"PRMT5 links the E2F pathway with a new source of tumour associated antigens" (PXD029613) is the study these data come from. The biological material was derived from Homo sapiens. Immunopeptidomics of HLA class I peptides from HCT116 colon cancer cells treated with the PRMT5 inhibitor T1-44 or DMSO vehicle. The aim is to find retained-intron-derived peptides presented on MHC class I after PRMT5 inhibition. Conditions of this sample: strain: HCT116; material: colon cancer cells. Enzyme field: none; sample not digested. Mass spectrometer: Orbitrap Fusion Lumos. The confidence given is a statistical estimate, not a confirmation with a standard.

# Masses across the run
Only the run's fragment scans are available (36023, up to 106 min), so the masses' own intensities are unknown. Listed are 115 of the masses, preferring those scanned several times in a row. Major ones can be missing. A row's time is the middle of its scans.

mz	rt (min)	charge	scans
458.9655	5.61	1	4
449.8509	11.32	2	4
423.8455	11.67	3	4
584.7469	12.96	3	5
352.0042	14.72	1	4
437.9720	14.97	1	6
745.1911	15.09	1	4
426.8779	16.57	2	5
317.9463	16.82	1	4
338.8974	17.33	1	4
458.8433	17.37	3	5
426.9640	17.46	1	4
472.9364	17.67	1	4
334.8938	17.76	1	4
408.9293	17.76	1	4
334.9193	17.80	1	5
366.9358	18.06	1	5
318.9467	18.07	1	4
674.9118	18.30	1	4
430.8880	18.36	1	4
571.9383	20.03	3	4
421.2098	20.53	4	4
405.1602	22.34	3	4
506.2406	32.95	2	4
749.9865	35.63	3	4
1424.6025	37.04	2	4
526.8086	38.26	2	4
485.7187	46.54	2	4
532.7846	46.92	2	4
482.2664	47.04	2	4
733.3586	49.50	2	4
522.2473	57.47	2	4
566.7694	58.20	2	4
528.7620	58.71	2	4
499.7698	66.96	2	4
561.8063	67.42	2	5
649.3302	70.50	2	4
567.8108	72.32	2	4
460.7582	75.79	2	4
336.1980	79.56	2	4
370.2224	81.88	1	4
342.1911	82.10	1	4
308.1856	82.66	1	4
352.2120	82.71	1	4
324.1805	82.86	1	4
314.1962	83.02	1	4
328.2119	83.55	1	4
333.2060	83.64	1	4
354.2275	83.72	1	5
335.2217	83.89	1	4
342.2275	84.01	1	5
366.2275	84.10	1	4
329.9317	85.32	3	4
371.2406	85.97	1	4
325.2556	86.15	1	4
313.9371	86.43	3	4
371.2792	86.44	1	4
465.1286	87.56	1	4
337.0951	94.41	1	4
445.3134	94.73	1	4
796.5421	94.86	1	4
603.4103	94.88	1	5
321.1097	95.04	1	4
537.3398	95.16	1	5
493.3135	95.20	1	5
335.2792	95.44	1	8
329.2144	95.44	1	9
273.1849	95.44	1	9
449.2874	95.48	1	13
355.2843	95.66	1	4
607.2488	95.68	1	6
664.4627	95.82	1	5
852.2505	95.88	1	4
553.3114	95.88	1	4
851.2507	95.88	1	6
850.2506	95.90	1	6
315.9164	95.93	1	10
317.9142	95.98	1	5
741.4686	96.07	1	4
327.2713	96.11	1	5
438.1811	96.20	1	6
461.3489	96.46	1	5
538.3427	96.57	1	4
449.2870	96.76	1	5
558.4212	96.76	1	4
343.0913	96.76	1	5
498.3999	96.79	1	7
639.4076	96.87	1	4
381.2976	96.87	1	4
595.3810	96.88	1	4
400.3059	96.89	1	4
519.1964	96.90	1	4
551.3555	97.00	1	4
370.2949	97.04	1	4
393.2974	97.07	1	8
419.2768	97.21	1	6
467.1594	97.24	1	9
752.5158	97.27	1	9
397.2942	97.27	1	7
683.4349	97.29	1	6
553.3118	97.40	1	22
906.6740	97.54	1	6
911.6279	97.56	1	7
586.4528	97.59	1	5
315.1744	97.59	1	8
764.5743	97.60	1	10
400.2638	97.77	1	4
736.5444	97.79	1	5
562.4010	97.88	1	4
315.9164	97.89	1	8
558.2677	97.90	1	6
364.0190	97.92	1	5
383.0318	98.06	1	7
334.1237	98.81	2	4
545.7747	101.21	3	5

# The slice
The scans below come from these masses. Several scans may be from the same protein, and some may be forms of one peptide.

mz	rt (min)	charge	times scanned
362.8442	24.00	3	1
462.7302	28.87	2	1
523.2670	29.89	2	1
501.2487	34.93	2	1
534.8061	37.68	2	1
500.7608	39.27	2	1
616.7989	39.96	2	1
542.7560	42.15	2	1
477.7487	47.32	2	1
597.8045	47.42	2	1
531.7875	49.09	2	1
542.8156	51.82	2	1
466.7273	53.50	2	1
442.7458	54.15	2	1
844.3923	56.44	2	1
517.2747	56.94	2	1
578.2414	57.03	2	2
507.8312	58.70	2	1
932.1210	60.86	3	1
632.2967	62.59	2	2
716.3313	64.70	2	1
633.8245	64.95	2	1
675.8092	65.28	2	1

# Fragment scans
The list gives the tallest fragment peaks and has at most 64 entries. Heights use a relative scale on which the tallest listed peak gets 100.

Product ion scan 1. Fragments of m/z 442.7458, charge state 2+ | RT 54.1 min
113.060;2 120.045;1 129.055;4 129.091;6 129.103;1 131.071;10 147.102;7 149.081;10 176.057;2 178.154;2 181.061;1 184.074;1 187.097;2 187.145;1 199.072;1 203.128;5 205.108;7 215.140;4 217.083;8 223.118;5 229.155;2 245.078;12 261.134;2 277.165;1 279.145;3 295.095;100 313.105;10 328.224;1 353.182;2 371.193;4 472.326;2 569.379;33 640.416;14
Labelled peaks: 472.326 is y4+, 569.379 is y5+ +P, 640.416 is y6+ +A, 245.078 is b2+ +DE, 217.083 is a2+
Best candidate: DEAPLRAL, probability 90%

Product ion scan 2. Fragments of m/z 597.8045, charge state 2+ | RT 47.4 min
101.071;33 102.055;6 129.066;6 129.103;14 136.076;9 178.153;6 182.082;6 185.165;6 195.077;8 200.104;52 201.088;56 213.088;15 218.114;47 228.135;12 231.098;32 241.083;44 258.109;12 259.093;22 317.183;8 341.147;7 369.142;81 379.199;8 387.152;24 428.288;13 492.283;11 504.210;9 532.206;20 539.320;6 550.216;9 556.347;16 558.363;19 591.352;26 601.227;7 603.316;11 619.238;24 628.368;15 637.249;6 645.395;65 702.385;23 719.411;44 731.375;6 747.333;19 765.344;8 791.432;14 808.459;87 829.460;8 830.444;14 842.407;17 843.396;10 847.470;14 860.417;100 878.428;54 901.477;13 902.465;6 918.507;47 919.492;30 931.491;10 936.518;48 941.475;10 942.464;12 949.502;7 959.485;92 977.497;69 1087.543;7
Labelled peaks: 218.114 is y2+ +QA, 317.183 is y3+ +V, 558.363 is y5+ +KL, 645.395 is y6+ +S, 808.459 is y7+ +Y, 936.518 is y8+ +Q, 259.093 is b2+ +EE, 387.152 is b3+ +Q, 550.216 is b4+ +Y, 637.249 is b5+ +S, 765.344 is b6+ +K, 878.428 is b7+ +L, 977.497 is b8+ +V, 200.104 is y2-H2O+, 201.088 is y2-NH3+, 628.368 is y6-NH3+, 791.432 is y7-NH3+, 918.507 is y8-H2O+, 919.492 is y8-NH3+, 241.083 is b2-H2O+, 369.142 is b3-H2O+, 532.206 is b4-H2O+, 619.238 is b5-H2O+, 747.333 is b6-H2O+, 860.417 is b7-H2O+, 959.485 is b8-H2O+, 1087.543 is b9-H2O+, 102.055 is a1+, 231.098 is a2+, 949.502 is a8+, 228.135 is VQ internal, 258.109 is EQ internal, 379.199 is YSK internal, 428.288 is SKLV internal, 492.283 is YSKL internal, 101.071 is immonium Q, 136.076 is immonium Y
Best candidate: EEQYSKLVQA, probability 99%

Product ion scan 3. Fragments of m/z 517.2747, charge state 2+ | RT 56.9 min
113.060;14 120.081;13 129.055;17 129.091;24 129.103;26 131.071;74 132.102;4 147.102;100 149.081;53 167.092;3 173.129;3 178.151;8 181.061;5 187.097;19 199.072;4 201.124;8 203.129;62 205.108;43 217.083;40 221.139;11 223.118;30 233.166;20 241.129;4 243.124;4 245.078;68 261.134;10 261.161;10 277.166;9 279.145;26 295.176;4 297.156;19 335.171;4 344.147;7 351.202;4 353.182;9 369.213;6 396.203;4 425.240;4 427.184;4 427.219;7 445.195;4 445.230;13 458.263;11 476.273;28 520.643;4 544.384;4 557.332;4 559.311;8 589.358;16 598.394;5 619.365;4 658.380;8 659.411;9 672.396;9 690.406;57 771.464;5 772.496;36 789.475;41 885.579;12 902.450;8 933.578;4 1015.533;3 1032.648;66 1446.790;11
Labelled peaks: 132.102 is y1+ +L, 476.273 is y4+ +KDT, 589.358 is y5+ +I, 690.406 is y6+ +T, 789.475 is y7+ +V, 245.078 is b2+ +DE, 344.147 is b3+ +V, 445.195 is b4+ +T, 902.450 is b8+, 458.263 is y4-H2O+, 672.396 is y6-H2O+, 771.464 is y7-H2O+, 427.184 is b4-H2O+, 217.083 is a2+
Best candidate: DEVTIKDTL, probability 99%
Likely also present: FLLDKKIGV/2 at m/z 516.83, with 261.161 is b2+, 544.384 is y5+, 659.411 is y6+, 772.496 is y7+, 885.579 is y8+

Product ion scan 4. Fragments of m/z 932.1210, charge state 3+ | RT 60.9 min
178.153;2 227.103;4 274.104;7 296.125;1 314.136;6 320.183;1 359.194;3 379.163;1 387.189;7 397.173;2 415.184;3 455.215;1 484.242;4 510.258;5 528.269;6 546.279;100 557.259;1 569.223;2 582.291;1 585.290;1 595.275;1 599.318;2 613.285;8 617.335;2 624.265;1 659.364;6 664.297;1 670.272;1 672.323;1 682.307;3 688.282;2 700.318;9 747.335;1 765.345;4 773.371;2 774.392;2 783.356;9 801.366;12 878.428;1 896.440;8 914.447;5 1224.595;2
Labelled peaks: none
Best candidate: not identified

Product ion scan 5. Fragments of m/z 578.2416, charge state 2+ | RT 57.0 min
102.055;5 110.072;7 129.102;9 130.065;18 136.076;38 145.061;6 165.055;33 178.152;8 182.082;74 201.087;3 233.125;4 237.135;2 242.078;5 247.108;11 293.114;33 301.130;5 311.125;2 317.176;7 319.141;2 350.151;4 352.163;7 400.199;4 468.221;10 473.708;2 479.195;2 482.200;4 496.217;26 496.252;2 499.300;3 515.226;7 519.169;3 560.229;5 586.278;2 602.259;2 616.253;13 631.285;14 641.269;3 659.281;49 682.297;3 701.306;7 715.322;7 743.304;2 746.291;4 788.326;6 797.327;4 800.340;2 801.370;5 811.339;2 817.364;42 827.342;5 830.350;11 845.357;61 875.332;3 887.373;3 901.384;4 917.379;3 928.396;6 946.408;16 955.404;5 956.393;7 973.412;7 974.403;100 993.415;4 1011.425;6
Labelled peaks: 182.082 is y1+ +Y, 311.125 is y2+ +E, 797.327 is y5+ +HYW, 1011.425 is y7+ +DV, 145.061 is b2+ +GS, 496.217 is b5+ +DVH, 659.281 is b6+ +Y, 845.357 is b7+ +W, 974.403 is b8+ +E, 293.114 is y2-H2O+, 479.195 is y3-H2O+, 993.415 is y7-H2O+, 242.078 is b3-H2O+, 641.269 is b6-H2O+, 827.342 is b7-H2O+, 956.393 is b8-H2O+, 468.221 is a5+, 631.285 is a6+, 817.364 is a7+, 946.408 is a8+, 237.135 is VH internal, 301.130 is HY internal, 350.151 is YW internal, 352.163 is DVH internal, 400.199 is VHY internal, 515.226 is DVHY internal, 586.278 is VHYW internal, 616.253 is HYWE internal, 102.055 is immonium E, 110.072 is immonium H, 136.076 is immonium Y
Best candidate: GSDVHYWEY, probability 99%

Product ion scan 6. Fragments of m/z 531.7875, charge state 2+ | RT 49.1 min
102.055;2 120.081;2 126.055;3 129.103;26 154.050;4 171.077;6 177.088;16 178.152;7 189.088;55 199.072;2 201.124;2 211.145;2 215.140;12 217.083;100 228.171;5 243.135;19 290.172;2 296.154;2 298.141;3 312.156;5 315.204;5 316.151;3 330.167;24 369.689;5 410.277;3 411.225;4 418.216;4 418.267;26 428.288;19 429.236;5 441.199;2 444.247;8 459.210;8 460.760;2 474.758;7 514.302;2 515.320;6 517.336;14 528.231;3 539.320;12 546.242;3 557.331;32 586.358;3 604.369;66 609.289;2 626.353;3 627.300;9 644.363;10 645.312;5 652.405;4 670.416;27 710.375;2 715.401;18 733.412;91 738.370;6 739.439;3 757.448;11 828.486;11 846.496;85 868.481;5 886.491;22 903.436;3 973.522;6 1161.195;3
Labelled peaks: 177.088 is y2+ +SA, 290.172 is y3+ +I, 418.267 is y4+ +K, 517.336 is y5+ +V, 604.369 is y6+ +S, 733.412 is y7+ +E, 846.496 is y8+ +I, 217.083 is b2+ +SE, 330.167 is b3+ +I, 459.210 is b4+ +E, 546.242 is b5+ +S, 645.312 is b6+ +V, 886.491 is b8+ +KI, 973.522 is b9+ +S, 586.358 is y6-H2O+, 715.401 is y7-H2O+, 828.486 is y8-H2O+, 199.072 is b2-H2O+, 312.156 is b3-H2O+, 441.199 is b4-H2O+, 528.231 is b5-H2O+, 627.300 is b6-H2O+, 868.481 is b8-H2O+, 189.088 is a2+, 201.124 is IS internal, 215.140 is EI-CO internal, 228.171 is VK internal, 243.135 is EI internal, 298.141 is ESV-H2O internal, 315.204 is SVK internal, 316.151 is ESV internal, 428.288 is SVKI internal, 429.236 is IESV internal, 444.247 is ESVK internal, 102.055 is immonium E
Best candidate: SEIESVKISA, probability 99%

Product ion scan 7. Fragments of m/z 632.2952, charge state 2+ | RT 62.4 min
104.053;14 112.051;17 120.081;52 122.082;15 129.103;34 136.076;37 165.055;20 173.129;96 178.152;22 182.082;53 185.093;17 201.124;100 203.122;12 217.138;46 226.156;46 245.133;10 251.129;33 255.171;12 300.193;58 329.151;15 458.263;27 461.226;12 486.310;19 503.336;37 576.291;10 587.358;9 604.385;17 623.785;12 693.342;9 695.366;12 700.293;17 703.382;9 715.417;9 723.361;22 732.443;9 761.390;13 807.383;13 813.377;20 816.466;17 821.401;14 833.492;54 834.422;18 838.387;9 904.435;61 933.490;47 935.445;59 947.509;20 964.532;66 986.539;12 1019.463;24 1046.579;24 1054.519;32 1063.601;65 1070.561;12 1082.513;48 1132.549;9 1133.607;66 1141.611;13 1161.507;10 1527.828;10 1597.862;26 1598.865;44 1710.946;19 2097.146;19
Labelled peaks: 182.082 is y1+ +Y, 329.151 is y2+ +F, 807.383 is y7+, 904.435 is y8+ +P, 1019.463 is y9+ +D, 1132.549 is y10+ +L, 245.133 is b2+ +ML, 693.342 is b6+, 821.401 is b7+ +Q, 935.445 is b9+ +GG, 1082.513 is b10+ +F, 217.138 is a2+, 1054.519 is a10+, 623.785 is p-NH3++, 576.291 is PHVQGG internal, 104.053 is immonium M, 120.081 is immonium F, 136.076 is immonium Y
Best candidate: MLDPHVQGGFY, probability 99%

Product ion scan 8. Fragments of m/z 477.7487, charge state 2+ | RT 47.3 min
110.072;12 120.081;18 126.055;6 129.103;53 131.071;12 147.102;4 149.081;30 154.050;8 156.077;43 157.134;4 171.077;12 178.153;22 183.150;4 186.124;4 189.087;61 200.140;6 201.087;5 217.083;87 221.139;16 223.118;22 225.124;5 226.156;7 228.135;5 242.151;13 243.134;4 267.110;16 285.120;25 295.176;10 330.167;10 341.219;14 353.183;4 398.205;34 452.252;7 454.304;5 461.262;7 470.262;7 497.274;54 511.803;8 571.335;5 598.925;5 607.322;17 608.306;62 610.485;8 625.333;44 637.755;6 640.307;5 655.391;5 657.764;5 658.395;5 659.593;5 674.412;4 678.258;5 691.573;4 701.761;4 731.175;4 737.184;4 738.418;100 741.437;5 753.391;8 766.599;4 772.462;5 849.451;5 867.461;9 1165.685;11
Labelled peaks: 156.077 is y1+ +H, 285.120 is y2+ +E, 398.205 is y3+ +L, 497.274 is y4+ +V, 625.333 is y5+ +Q, 738.418 is y6+ +I, 867.461 is y7+ +E, 217.083 is b2+ +SE, 330.167 is b3+ +I, 267.110 is y2-H2O+, 607.322 is y5-H2O+, 608.306 is y5-NH3+, 849.451 is y7-H2O+, 189.087 is a2+, 200.140 is QV-CO internal, 225.124 is EI-H2O internal, 228.135 is QV internal, 242.151 is IQ internal, 243.134 is EI internal, 341.219 is IQV internal, 454.304 is IQVL internal, 470.262 is EIQV internal, 110.072 is immonium H
Best candidate: SEIQVLEH, probability 99%

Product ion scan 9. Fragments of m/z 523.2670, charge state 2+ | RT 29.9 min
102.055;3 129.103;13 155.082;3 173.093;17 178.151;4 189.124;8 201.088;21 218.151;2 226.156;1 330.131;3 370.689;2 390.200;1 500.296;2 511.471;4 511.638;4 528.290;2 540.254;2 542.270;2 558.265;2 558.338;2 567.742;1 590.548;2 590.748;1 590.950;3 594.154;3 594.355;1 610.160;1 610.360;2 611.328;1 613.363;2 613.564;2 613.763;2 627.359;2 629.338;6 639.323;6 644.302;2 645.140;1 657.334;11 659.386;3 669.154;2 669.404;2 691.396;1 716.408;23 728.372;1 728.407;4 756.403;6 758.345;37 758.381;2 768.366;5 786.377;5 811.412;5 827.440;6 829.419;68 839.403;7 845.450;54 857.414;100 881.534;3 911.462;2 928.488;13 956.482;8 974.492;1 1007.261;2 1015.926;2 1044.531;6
Labelled peaks: 189.124 is y2+ +VA, 558.338 is y5+ +RNV, 659.386 is y6+ +T, 716.408 is y7+ +G, 845.450 is y8+ +E, 974.492 is y9+ +E, 201.088 is b2+ +AE, 330.131 is b3+ +E, 644.302 is b6+ +GTR, 758.345 is b7+ +N, 857.414 is b8+ +V, 956.482 is b9+ +V, 827.440 is y8-H2O+, 839.403 is b8-H2O+, 173.093 is a2+, 829.419 is a8+, 928.488 is a9+, 102.055 is immonium E
Best candidate: AEEGTRNVVA, probability 99%

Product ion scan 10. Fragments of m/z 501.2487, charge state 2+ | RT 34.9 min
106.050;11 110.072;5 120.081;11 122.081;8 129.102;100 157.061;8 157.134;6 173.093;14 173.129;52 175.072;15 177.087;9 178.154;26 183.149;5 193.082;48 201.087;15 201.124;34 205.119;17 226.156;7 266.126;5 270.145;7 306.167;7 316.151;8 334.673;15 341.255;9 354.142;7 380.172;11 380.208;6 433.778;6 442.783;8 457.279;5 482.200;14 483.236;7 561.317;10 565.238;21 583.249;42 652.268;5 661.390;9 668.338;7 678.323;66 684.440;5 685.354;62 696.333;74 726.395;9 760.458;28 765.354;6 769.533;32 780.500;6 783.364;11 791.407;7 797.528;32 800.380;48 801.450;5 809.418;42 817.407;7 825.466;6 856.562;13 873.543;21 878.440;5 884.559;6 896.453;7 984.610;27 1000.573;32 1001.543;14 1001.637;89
Labelled peaks: 106.050 is y1+ +S, 193.082 is y2+ +S, 306.167 is y3+ +L, 354.142 is b3+ +SEH, 482.200 is b4+ +Q, 583.249 is b5+ +T, 696.333 is b6+ +I, 809.418 is b7+ +L, 896.453 is b8+ +S, 175.072 is y2-H2O+, 565.238 is b5-H2O+, 678.323 is b6-H2O+, 791.407 is b7-H2O+, 878.440 is b8-H2O+, 668.338 is a6+, 110.072 is immonium H
Best candidate: SEHQTILSS, probability 99%

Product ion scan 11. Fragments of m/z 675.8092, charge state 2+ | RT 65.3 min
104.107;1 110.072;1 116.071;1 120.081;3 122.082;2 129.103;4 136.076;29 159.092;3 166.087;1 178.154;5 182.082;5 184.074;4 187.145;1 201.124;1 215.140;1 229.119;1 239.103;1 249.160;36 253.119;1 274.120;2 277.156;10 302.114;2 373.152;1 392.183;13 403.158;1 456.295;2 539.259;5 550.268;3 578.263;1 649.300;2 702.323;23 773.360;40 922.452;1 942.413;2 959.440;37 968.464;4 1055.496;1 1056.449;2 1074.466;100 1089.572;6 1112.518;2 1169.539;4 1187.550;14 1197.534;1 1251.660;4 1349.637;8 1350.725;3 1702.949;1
Labelled peaks: 182.082 is y1+ +Y, 239.103 is y2+ +G, 539.259 is y5+ +RSG, 702.323 is y6+ +Y, 773.360 is y7+ +A, 959.440 is y8+ +W, 1074.466 is y9+ +D, 1187.550 is y10+ +L, 277.156 is b2+ +YL, 392.183 is b3+ +D, 578.263 is b4+ +W, 649.300 is b5+ +A, 968.464 is b7+ +YR, 1055.496 is b8+ +S, 1112.518 is b9+ +G, 1169.539 is b10+ +G, 942.413 is y8-NH3+, 1056.449 is y9-H2O+, 249.160 is a2+, 550.268 is a4+, 201.124 is LD-CO internal, 229.119 is LD internal, 274.120 is DW-CO internal, 302.114 is DW internal, 373.152 is DWA internal, 136.076 is immonium Y, 159.092 is immonium W
Best candidate: YLDWAYRSGGY, probability 99%

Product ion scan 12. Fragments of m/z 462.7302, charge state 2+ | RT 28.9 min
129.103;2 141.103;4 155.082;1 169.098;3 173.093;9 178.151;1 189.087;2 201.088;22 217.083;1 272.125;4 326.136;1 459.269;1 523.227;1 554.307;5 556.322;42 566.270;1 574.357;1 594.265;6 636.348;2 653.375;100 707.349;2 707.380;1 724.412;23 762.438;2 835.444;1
Labelled peaks: 201.088 is b2+ +AE, 523.227 is b5+ +HNA, 594.265 is b6+ +A, 707.349 is b7+ +L, 173.093 is a2+, 566.270 is a6+
Best candidate: AEHNAALQA, probability 95%

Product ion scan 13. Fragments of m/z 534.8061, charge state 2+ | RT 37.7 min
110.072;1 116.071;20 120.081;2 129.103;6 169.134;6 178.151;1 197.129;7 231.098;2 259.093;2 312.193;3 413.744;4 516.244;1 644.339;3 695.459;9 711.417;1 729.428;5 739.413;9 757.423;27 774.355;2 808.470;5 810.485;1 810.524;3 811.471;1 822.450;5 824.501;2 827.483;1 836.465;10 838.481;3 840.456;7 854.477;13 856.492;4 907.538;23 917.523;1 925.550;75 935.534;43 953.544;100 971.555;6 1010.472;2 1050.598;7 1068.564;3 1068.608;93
Labelled peaks: 116.071 is y1+ +P, 312.193 is y3+ +PV, 810.524 is y7+, 259.093 is b2+ +EE, 516.244 is b4+ +TR, 644.339 is b5+ +K, 757.423 is b6+ +I, 854.477 is b7+ +P, 953.544 is b8+ +V, 197.129 is y2-H2O+, 739.413 is b6-H2O+, 836.465 is b7-H2O+, 935.534 is b8-H2O+, 231.098 is a2+, 729.428 is a6+, 925.550 is a8+, 1068.608 is p+
Best candidate: EETRKIPVP, probability 99%

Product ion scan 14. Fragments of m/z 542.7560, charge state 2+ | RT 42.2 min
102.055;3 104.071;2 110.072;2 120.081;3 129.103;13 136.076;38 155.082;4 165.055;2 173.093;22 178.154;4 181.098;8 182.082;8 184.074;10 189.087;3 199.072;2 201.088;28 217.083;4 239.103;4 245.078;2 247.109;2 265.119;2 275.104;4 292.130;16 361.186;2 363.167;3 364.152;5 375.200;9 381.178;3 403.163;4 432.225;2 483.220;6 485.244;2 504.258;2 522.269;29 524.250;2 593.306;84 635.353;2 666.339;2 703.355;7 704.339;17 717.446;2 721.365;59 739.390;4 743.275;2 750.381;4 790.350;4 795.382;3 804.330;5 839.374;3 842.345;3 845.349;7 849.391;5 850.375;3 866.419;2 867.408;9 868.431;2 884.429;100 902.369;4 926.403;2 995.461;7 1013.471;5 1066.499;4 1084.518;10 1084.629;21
Labelled peaks: 375.200 is y3+ +REA, 522.269 is y4+ +F, 593.306 is y5+ +A, 721.365 is y6+ +Q, 361.186 is y6++, 884.429 is y7+ +Y, 1013.471 is y8+ +E, 201.088 is b2+ +AE, 364.152 is b3+ +Y, 866.419 is b7+, 995.461 is b8+ +E, 504.258 is y4-H2O+, 703.355 is y6-H2O+, 704.339 is y6-NH3+, 867.408 is y7-NH3+, 849.391 is b7-NH3+, 173.093 is a2+, 292.130 is YQ internal, 363.167 is YQA internal, 102.055 is immonium E, 120.081 is immonium F, 136.076 is immonium Y
Best candidate: AEYQAFREA, probability 99%

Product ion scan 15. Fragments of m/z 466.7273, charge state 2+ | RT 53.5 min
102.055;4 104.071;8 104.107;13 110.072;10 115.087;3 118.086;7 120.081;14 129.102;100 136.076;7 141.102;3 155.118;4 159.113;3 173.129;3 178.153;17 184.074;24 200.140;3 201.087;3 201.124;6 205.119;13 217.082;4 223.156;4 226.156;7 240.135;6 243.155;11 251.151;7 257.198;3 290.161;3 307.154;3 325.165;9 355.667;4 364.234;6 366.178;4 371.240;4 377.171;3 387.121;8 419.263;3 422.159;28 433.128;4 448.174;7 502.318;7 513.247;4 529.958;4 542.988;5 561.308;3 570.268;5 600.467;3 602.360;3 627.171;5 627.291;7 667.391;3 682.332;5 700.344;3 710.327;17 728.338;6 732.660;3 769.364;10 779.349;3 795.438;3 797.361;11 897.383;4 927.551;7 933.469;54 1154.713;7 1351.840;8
Labelled peaks: 118.086 is y1+ +V, 205.119 is y2+ +S, 251.151 is b2+ +HI, 366.178 is b3+ +D, 513.247 is b4+ +F, 570.268 is b5+ +G, 627.291 is b6+ +G, 728.338 is b7+ +T, 710.327 is b7-H2O+, 355.667 is b7-H2O++, 797.361 is b8-H2O+, 223.156 is a2+, 700.344 is a7+, 110.072 is immonium H, 120.081 is immonium F
Best candidate: HIDFGGTSV, probability 99%

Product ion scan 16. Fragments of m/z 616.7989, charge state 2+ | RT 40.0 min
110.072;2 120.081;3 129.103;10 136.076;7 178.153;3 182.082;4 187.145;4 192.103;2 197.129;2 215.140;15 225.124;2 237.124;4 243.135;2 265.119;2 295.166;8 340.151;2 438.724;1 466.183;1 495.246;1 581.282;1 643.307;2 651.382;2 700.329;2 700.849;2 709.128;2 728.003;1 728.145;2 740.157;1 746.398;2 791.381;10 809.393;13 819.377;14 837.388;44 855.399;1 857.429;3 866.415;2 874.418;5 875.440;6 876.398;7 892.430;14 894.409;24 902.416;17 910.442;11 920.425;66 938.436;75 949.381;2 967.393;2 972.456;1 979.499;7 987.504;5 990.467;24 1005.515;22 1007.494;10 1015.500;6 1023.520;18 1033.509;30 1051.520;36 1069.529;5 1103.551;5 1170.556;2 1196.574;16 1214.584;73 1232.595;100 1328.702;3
Labelled peaks: 182.082 is y1+ +Y, 295.166 is y2+ +L, 746.398 is y6+, 875.440 is y7+ +E, 990.467 is y8+ +D, 1103.551 is y9+ +L, 243.135 is b2+ +EL, 643.307 is b5+ +DER, 700.329 is b6+ +G, 837.388 is b7+ +H, 938.436 is b8+ +T, 1051.520 is b9+ +L, 857.429 is y7-H2O+, 972.456 is y8-H2O+, 225.124 is b2-H2O+, 340.151 is b3-H2O+, 819.377 is b7-H2O+, 920.425 is b8-H2O+, 1033.509 is b9-H2O+, 215.140 is a2+, 809.393 is a7+, 910.442 is a8+, 1023.520 is a9+, 1232.595 is p+, 110.072 is immonium H, 136.076 is immonium Y
Best candidate: ELDERGHTLY, probability 99%

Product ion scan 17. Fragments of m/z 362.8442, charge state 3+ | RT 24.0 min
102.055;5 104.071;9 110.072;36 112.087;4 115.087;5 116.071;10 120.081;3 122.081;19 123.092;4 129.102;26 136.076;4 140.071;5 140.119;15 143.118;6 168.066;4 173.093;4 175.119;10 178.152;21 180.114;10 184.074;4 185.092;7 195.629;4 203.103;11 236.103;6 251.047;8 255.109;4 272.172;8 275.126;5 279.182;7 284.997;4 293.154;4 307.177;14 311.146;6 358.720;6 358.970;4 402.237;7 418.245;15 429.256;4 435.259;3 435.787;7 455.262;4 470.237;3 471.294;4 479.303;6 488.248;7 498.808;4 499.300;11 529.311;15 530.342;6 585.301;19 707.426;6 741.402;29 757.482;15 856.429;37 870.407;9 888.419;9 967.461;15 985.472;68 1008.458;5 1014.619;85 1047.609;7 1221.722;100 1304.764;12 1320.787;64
Labelled peaks: 116.071 is y1+ +P, 272.172 is y2+ +R, 488.248 is y4+ +TD, 585.301 is y5+ +P, 293.154 is y5++, 741.402 is y6+ +R, 856.429 is y7+ +D, 985.472 is y8+ +E, 470.237 is y4-H2O+, 967.461 is y8-H2O+, 203.103 is a2+, 102.055 is immonium E, 112.087 is immonium R-NH3
Best candidate: TEDRPTDRP, probability 99%

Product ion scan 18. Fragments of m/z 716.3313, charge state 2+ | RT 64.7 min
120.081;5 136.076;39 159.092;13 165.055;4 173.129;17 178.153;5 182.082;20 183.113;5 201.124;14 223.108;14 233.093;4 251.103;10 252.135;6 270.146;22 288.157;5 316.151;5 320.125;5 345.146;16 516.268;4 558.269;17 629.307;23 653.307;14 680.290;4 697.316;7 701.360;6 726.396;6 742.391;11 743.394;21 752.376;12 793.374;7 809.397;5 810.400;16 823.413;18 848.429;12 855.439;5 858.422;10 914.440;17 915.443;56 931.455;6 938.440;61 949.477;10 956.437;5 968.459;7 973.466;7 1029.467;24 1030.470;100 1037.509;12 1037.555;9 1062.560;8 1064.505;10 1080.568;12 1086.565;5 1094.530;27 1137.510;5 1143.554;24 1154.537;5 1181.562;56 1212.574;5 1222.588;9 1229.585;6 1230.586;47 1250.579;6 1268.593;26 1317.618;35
Labelled peaks: 182.082 is y1+ +Y, 653.307 is y4+ +REW, 752.376 is y5+ +V, 823.413 is y6+ +A, 938.440 is y7+ +D, 1037.509 is y8+ +V, 1094.530 is y9+ +G, 1181.562 is y10+ +S, 1268.593 is y11+ +S, 251.103 is b2+ +YS, 680.290 is b7+, 1064.505 is b10+ +VRE, 1250.579 is b11+ +W, 233.093 is b2-H2O+, 320.125 is b3-H2O+, 223.108 is a2+, 1222.588 is a11+, 136.076 is immonium Y, 159.092 is immonium W
Best candidate: YSSGVDAVREWY, probability 99%

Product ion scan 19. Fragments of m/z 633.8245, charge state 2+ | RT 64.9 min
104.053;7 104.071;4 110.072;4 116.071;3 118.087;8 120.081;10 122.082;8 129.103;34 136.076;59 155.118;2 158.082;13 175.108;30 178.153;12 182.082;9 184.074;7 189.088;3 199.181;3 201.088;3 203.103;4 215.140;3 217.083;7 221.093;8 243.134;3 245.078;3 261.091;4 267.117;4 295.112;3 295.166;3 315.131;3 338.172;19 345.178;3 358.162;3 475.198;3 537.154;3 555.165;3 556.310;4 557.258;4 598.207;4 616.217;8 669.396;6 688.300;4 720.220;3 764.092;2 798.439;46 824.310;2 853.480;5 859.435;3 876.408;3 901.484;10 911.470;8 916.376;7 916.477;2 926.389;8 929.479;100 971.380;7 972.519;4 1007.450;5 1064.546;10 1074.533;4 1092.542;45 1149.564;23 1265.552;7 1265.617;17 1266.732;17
Labelled peaks: 118.087 is y1+ +V, 175.108 is y2+ +G, 338.172 is y3+ +Y, 556.310 is b5+, 669.396 is b6+ +L, 798.439 is b7+ +E, 929.479 is b8+ +M, 1092.542 is b9+ +Y, 1149.564 is b10+ +G, 1007.450 is y9-H2O+, 911.470 is b8-H2O+, 1074.533 is b9-H2O+, 901.484 is a8+, 1064.546 is a9+, 215.140 is LE-CO internal, 221.093 is YG internal, 243.134 is LE internal, 261.091 is EM internal, 267.117 is MY-CO internal, 295.112 is MY internal, 315.131 is AQD internal, 358.162 is DLE internal, 104.053 is immonium M, 136.076 is immonium Y
Best candidate: KIAQDLEMYGV, probability 99%

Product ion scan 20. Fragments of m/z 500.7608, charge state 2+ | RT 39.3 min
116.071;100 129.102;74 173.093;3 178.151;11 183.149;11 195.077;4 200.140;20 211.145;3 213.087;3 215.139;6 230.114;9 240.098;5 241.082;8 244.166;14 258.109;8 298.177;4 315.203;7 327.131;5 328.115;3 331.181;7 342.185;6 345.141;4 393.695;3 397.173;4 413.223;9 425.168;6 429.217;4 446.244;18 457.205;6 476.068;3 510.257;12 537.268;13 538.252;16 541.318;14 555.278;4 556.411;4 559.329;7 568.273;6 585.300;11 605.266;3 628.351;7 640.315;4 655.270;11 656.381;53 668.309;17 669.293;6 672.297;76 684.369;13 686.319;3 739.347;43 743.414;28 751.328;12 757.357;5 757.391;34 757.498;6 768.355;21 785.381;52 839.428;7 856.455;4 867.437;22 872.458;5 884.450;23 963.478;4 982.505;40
Labelled peaks: 116.071 is y1+ +P, 244.166 is y2+ +K, 315.203 is y3+ +A, 446.244 is y4+ +M, 559.329 is y5+ +I, 656.381 is y6+ +P, 743.414 is y7+ +S, 872.458 is y8+ +E, 258.109 is b2+ +QE, 345.141 is b3+ +S, 555.278 is b5+ +PI, 686.319 is b6+ +M, 757.357 is b7+ +A, 298.177 is y3-NH3+, 429.217 is y4-NH3+, 240.098 is b2-H2O+, 241.082 is b2-NH3+, 327.131 is b3-H2O+, 328.115 is b3-NH3+, 425.168 is b4-NH3+, 537.268 is b5-H2O+, 538.252 is b5-NH3+, 668.309 is b6-H2O+, 669.293 is b6-NH3+, 739.347 is b7-H2O+, 867.437 is b8-H2O+, 230.114 is a2+, 183.149 is PI-CO internal, 200.140 is AK internal, 211.145 is PI internal, 331.181 is MAK internal, 342.185 is PIM internal, 413.223 is PIMA internal, 541.318 is PIMAK internal
Best candidate: QESPIMAKP, probability 99%

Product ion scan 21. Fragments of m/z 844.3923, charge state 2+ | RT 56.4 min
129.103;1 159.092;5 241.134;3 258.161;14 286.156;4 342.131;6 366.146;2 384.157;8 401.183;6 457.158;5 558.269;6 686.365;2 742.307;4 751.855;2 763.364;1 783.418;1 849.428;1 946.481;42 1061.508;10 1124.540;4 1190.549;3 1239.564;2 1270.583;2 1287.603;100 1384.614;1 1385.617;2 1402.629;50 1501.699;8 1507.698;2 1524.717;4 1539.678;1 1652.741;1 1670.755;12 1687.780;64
Labelled peaks: 558.269 is y4+, 686.365 is y5+ +K, 849.428 is y6+ +Y, 946.481 is y7+ +P, 1061.508 is y8+ +D, 1190.549 is y9+ +E, 1287.603 is y10+ +P, 1402.629 is y11+ +D, 1501.699 is y12+ +V, 286.156 is b2+ +WV, 401.183 is b3+ +D, 742.307 is b6+ +PED, 1270.583 is y10-NH3+, 1384.614 is y11-H2O+, 1385.617 is y11-NH3+, 258.161 is a2+, 1687.780 is p+, 342.131 is DPE internal, 457.158 is DPED internal, 159.092 is immonium W
Best candidate: WVDPEDPYKGYRY, probability 99%

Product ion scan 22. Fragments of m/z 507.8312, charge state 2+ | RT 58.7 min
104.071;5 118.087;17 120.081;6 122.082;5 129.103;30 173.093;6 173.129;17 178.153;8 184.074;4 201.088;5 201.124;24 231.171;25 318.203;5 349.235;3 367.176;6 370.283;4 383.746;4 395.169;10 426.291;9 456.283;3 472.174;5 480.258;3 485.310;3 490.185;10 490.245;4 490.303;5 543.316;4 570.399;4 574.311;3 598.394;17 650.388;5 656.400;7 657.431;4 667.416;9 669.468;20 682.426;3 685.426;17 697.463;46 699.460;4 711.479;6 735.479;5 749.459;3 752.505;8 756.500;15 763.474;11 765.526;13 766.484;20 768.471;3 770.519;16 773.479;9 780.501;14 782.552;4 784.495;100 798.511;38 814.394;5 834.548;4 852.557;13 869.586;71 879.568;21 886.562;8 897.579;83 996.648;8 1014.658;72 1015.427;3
Labelled peaks: 118.087 is y1+ +V, 231.171 is y2+ +L, 318.203 is y3+ +S, 773.479 is y7+, 886.562 is y8+ +L, 370.283 is b3+ +KLK, 485.310 is b4+ +D, 598.394 is b5+ +I, 697.463 is b6+ +V, 349.235 is b6++, 784.495 is b7+ +S, 897.579 is b8+ +L, 766.484 is b7-H2O+, 383.746 is b7-H2O++, 879.568 is b8-H2O+, 570.399 is a5+, 669.468 is a6+, 756.500 is a7+, 869.586 is a8+, 1014.658 is p+, 456.283 is KDIV internal
Best candidate: KLKDIVSLV, probability 99%

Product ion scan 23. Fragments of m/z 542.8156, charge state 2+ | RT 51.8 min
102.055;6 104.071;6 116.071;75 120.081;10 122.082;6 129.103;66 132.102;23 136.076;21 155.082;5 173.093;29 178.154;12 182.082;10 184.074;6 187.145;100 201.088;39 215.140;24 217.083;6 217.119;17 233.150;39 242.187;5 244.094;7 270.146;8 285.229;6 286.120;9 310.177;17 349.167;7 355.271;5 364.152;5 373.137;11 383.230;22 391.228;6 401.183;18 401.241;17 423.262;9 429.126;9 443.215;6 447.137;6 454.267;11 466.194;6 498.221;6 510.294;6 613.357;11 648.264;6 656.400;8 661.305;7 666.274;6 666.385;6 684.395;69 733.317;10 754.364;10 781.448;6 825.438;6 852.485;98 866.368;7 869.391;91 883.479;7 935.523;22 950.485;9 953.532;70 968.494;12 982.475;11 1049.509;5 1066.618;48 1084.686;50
Labelled peaks: 132.102 is y1+ +I, 233.150 is y2+ +T, 401.241 is y4+ +PA, 242.187 is b2+ +KI, 355.271 is b3+ +I, 613.357 is b5+ +EE, 684.395 is b6+ +A, 781.448 is b7+ +P, 391.228 is b7++, 852.485 is b8+ +A, 953.532 is b9+ +T, 215.140 is y2-H2O+, 383.230 is y4-H2O+, 454.267 is y5-H2O+, 825.438 is y8-H2O+, 666.385 is b6-H2O+, 935.523 is b9-H2O+, 656.400 is a6+, 270.146 is PAT internal, 443.215 is IEEA internal, 102.055 is immonium E
Best candidate: KIIEEAPATI, probability 99%
Likely also present: TLDDESLKY/2 at m/z 542.26, with 182.082 is y1+, 310.177 is y2+, 423.262 is y3+, 510.294 is y4+, 754.364 is y6+, 869.391 is y7+, 982.475 is y8+

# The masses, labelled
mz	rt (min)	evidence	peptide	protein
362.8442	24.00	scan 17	TEDRPTDRP	LSM14A (or a close relative)
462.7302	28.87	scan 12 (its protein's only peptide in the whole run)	AEHNAALQA	XXYLT1 (rests on one peptide)
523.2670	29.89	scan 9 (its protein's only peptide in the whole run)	AEEGTRNVVA	CAND1 (rests on one peptide)
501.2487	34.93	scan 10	SEHQTILSS	MARCHF7
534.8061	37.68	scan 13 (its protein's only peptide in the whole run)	EETRKIPVP	PNO1 (rests on one peptide)
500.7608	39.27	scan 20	QESPIMAKP	ARFGAP3
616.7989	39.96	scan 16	ELDERGHTLY	ARHGAP12
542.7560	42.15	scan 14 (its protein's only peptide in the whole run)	AEYQAFREA	ZGPAT (rests on one peptide)
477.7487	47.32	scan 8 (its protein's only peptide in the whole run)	SEIQVLEH	CLK1 (or a close relative) (rests on one peptide)
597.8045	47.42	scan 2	EEQYSKLVQA	POLA1
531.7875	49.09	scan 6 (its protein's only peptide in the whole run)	SEIESVKISA	CENPU (rests on one peptide)
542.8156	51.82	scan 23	KIIEEAPATI	ACACA
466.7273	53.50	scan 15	HIDFGGTSV	KDM2B (or a close relative)
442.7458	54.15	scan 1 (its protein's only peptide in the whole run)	DEAPLRAL	IGFBP6 (rests on one peptide)
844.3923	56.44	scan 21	WVDPEDPYKGYRY	ACACA
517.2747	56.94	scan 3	DEVTIKDTL	USP34
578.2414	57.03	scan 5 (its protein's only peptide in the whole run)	GSDVHYWEY	SORD (rests on one peptide)
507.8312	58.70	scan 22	KLKDIVSLV	ACSL3
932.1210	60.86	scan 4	unlabelled	-
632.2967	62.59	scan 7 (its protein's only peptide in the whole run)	MLDPHVQGGFY	FOXL1 (rests on one peptide)
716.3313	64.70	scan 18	YSSGVDAVREWY	SCNN1A
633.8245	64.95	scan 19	KIAQDLEMYGV	RDX (or a close relative)
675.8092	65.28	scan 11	YLDWAYRSGGY	UTP6

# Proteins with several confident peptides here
- Scans 21 and 23: 2 peptides of Acetyl-CoA carboxylase 1 (ACACA, Q13085). These scans cover residues 386-395 and 1738-1750 of its 2346 residues.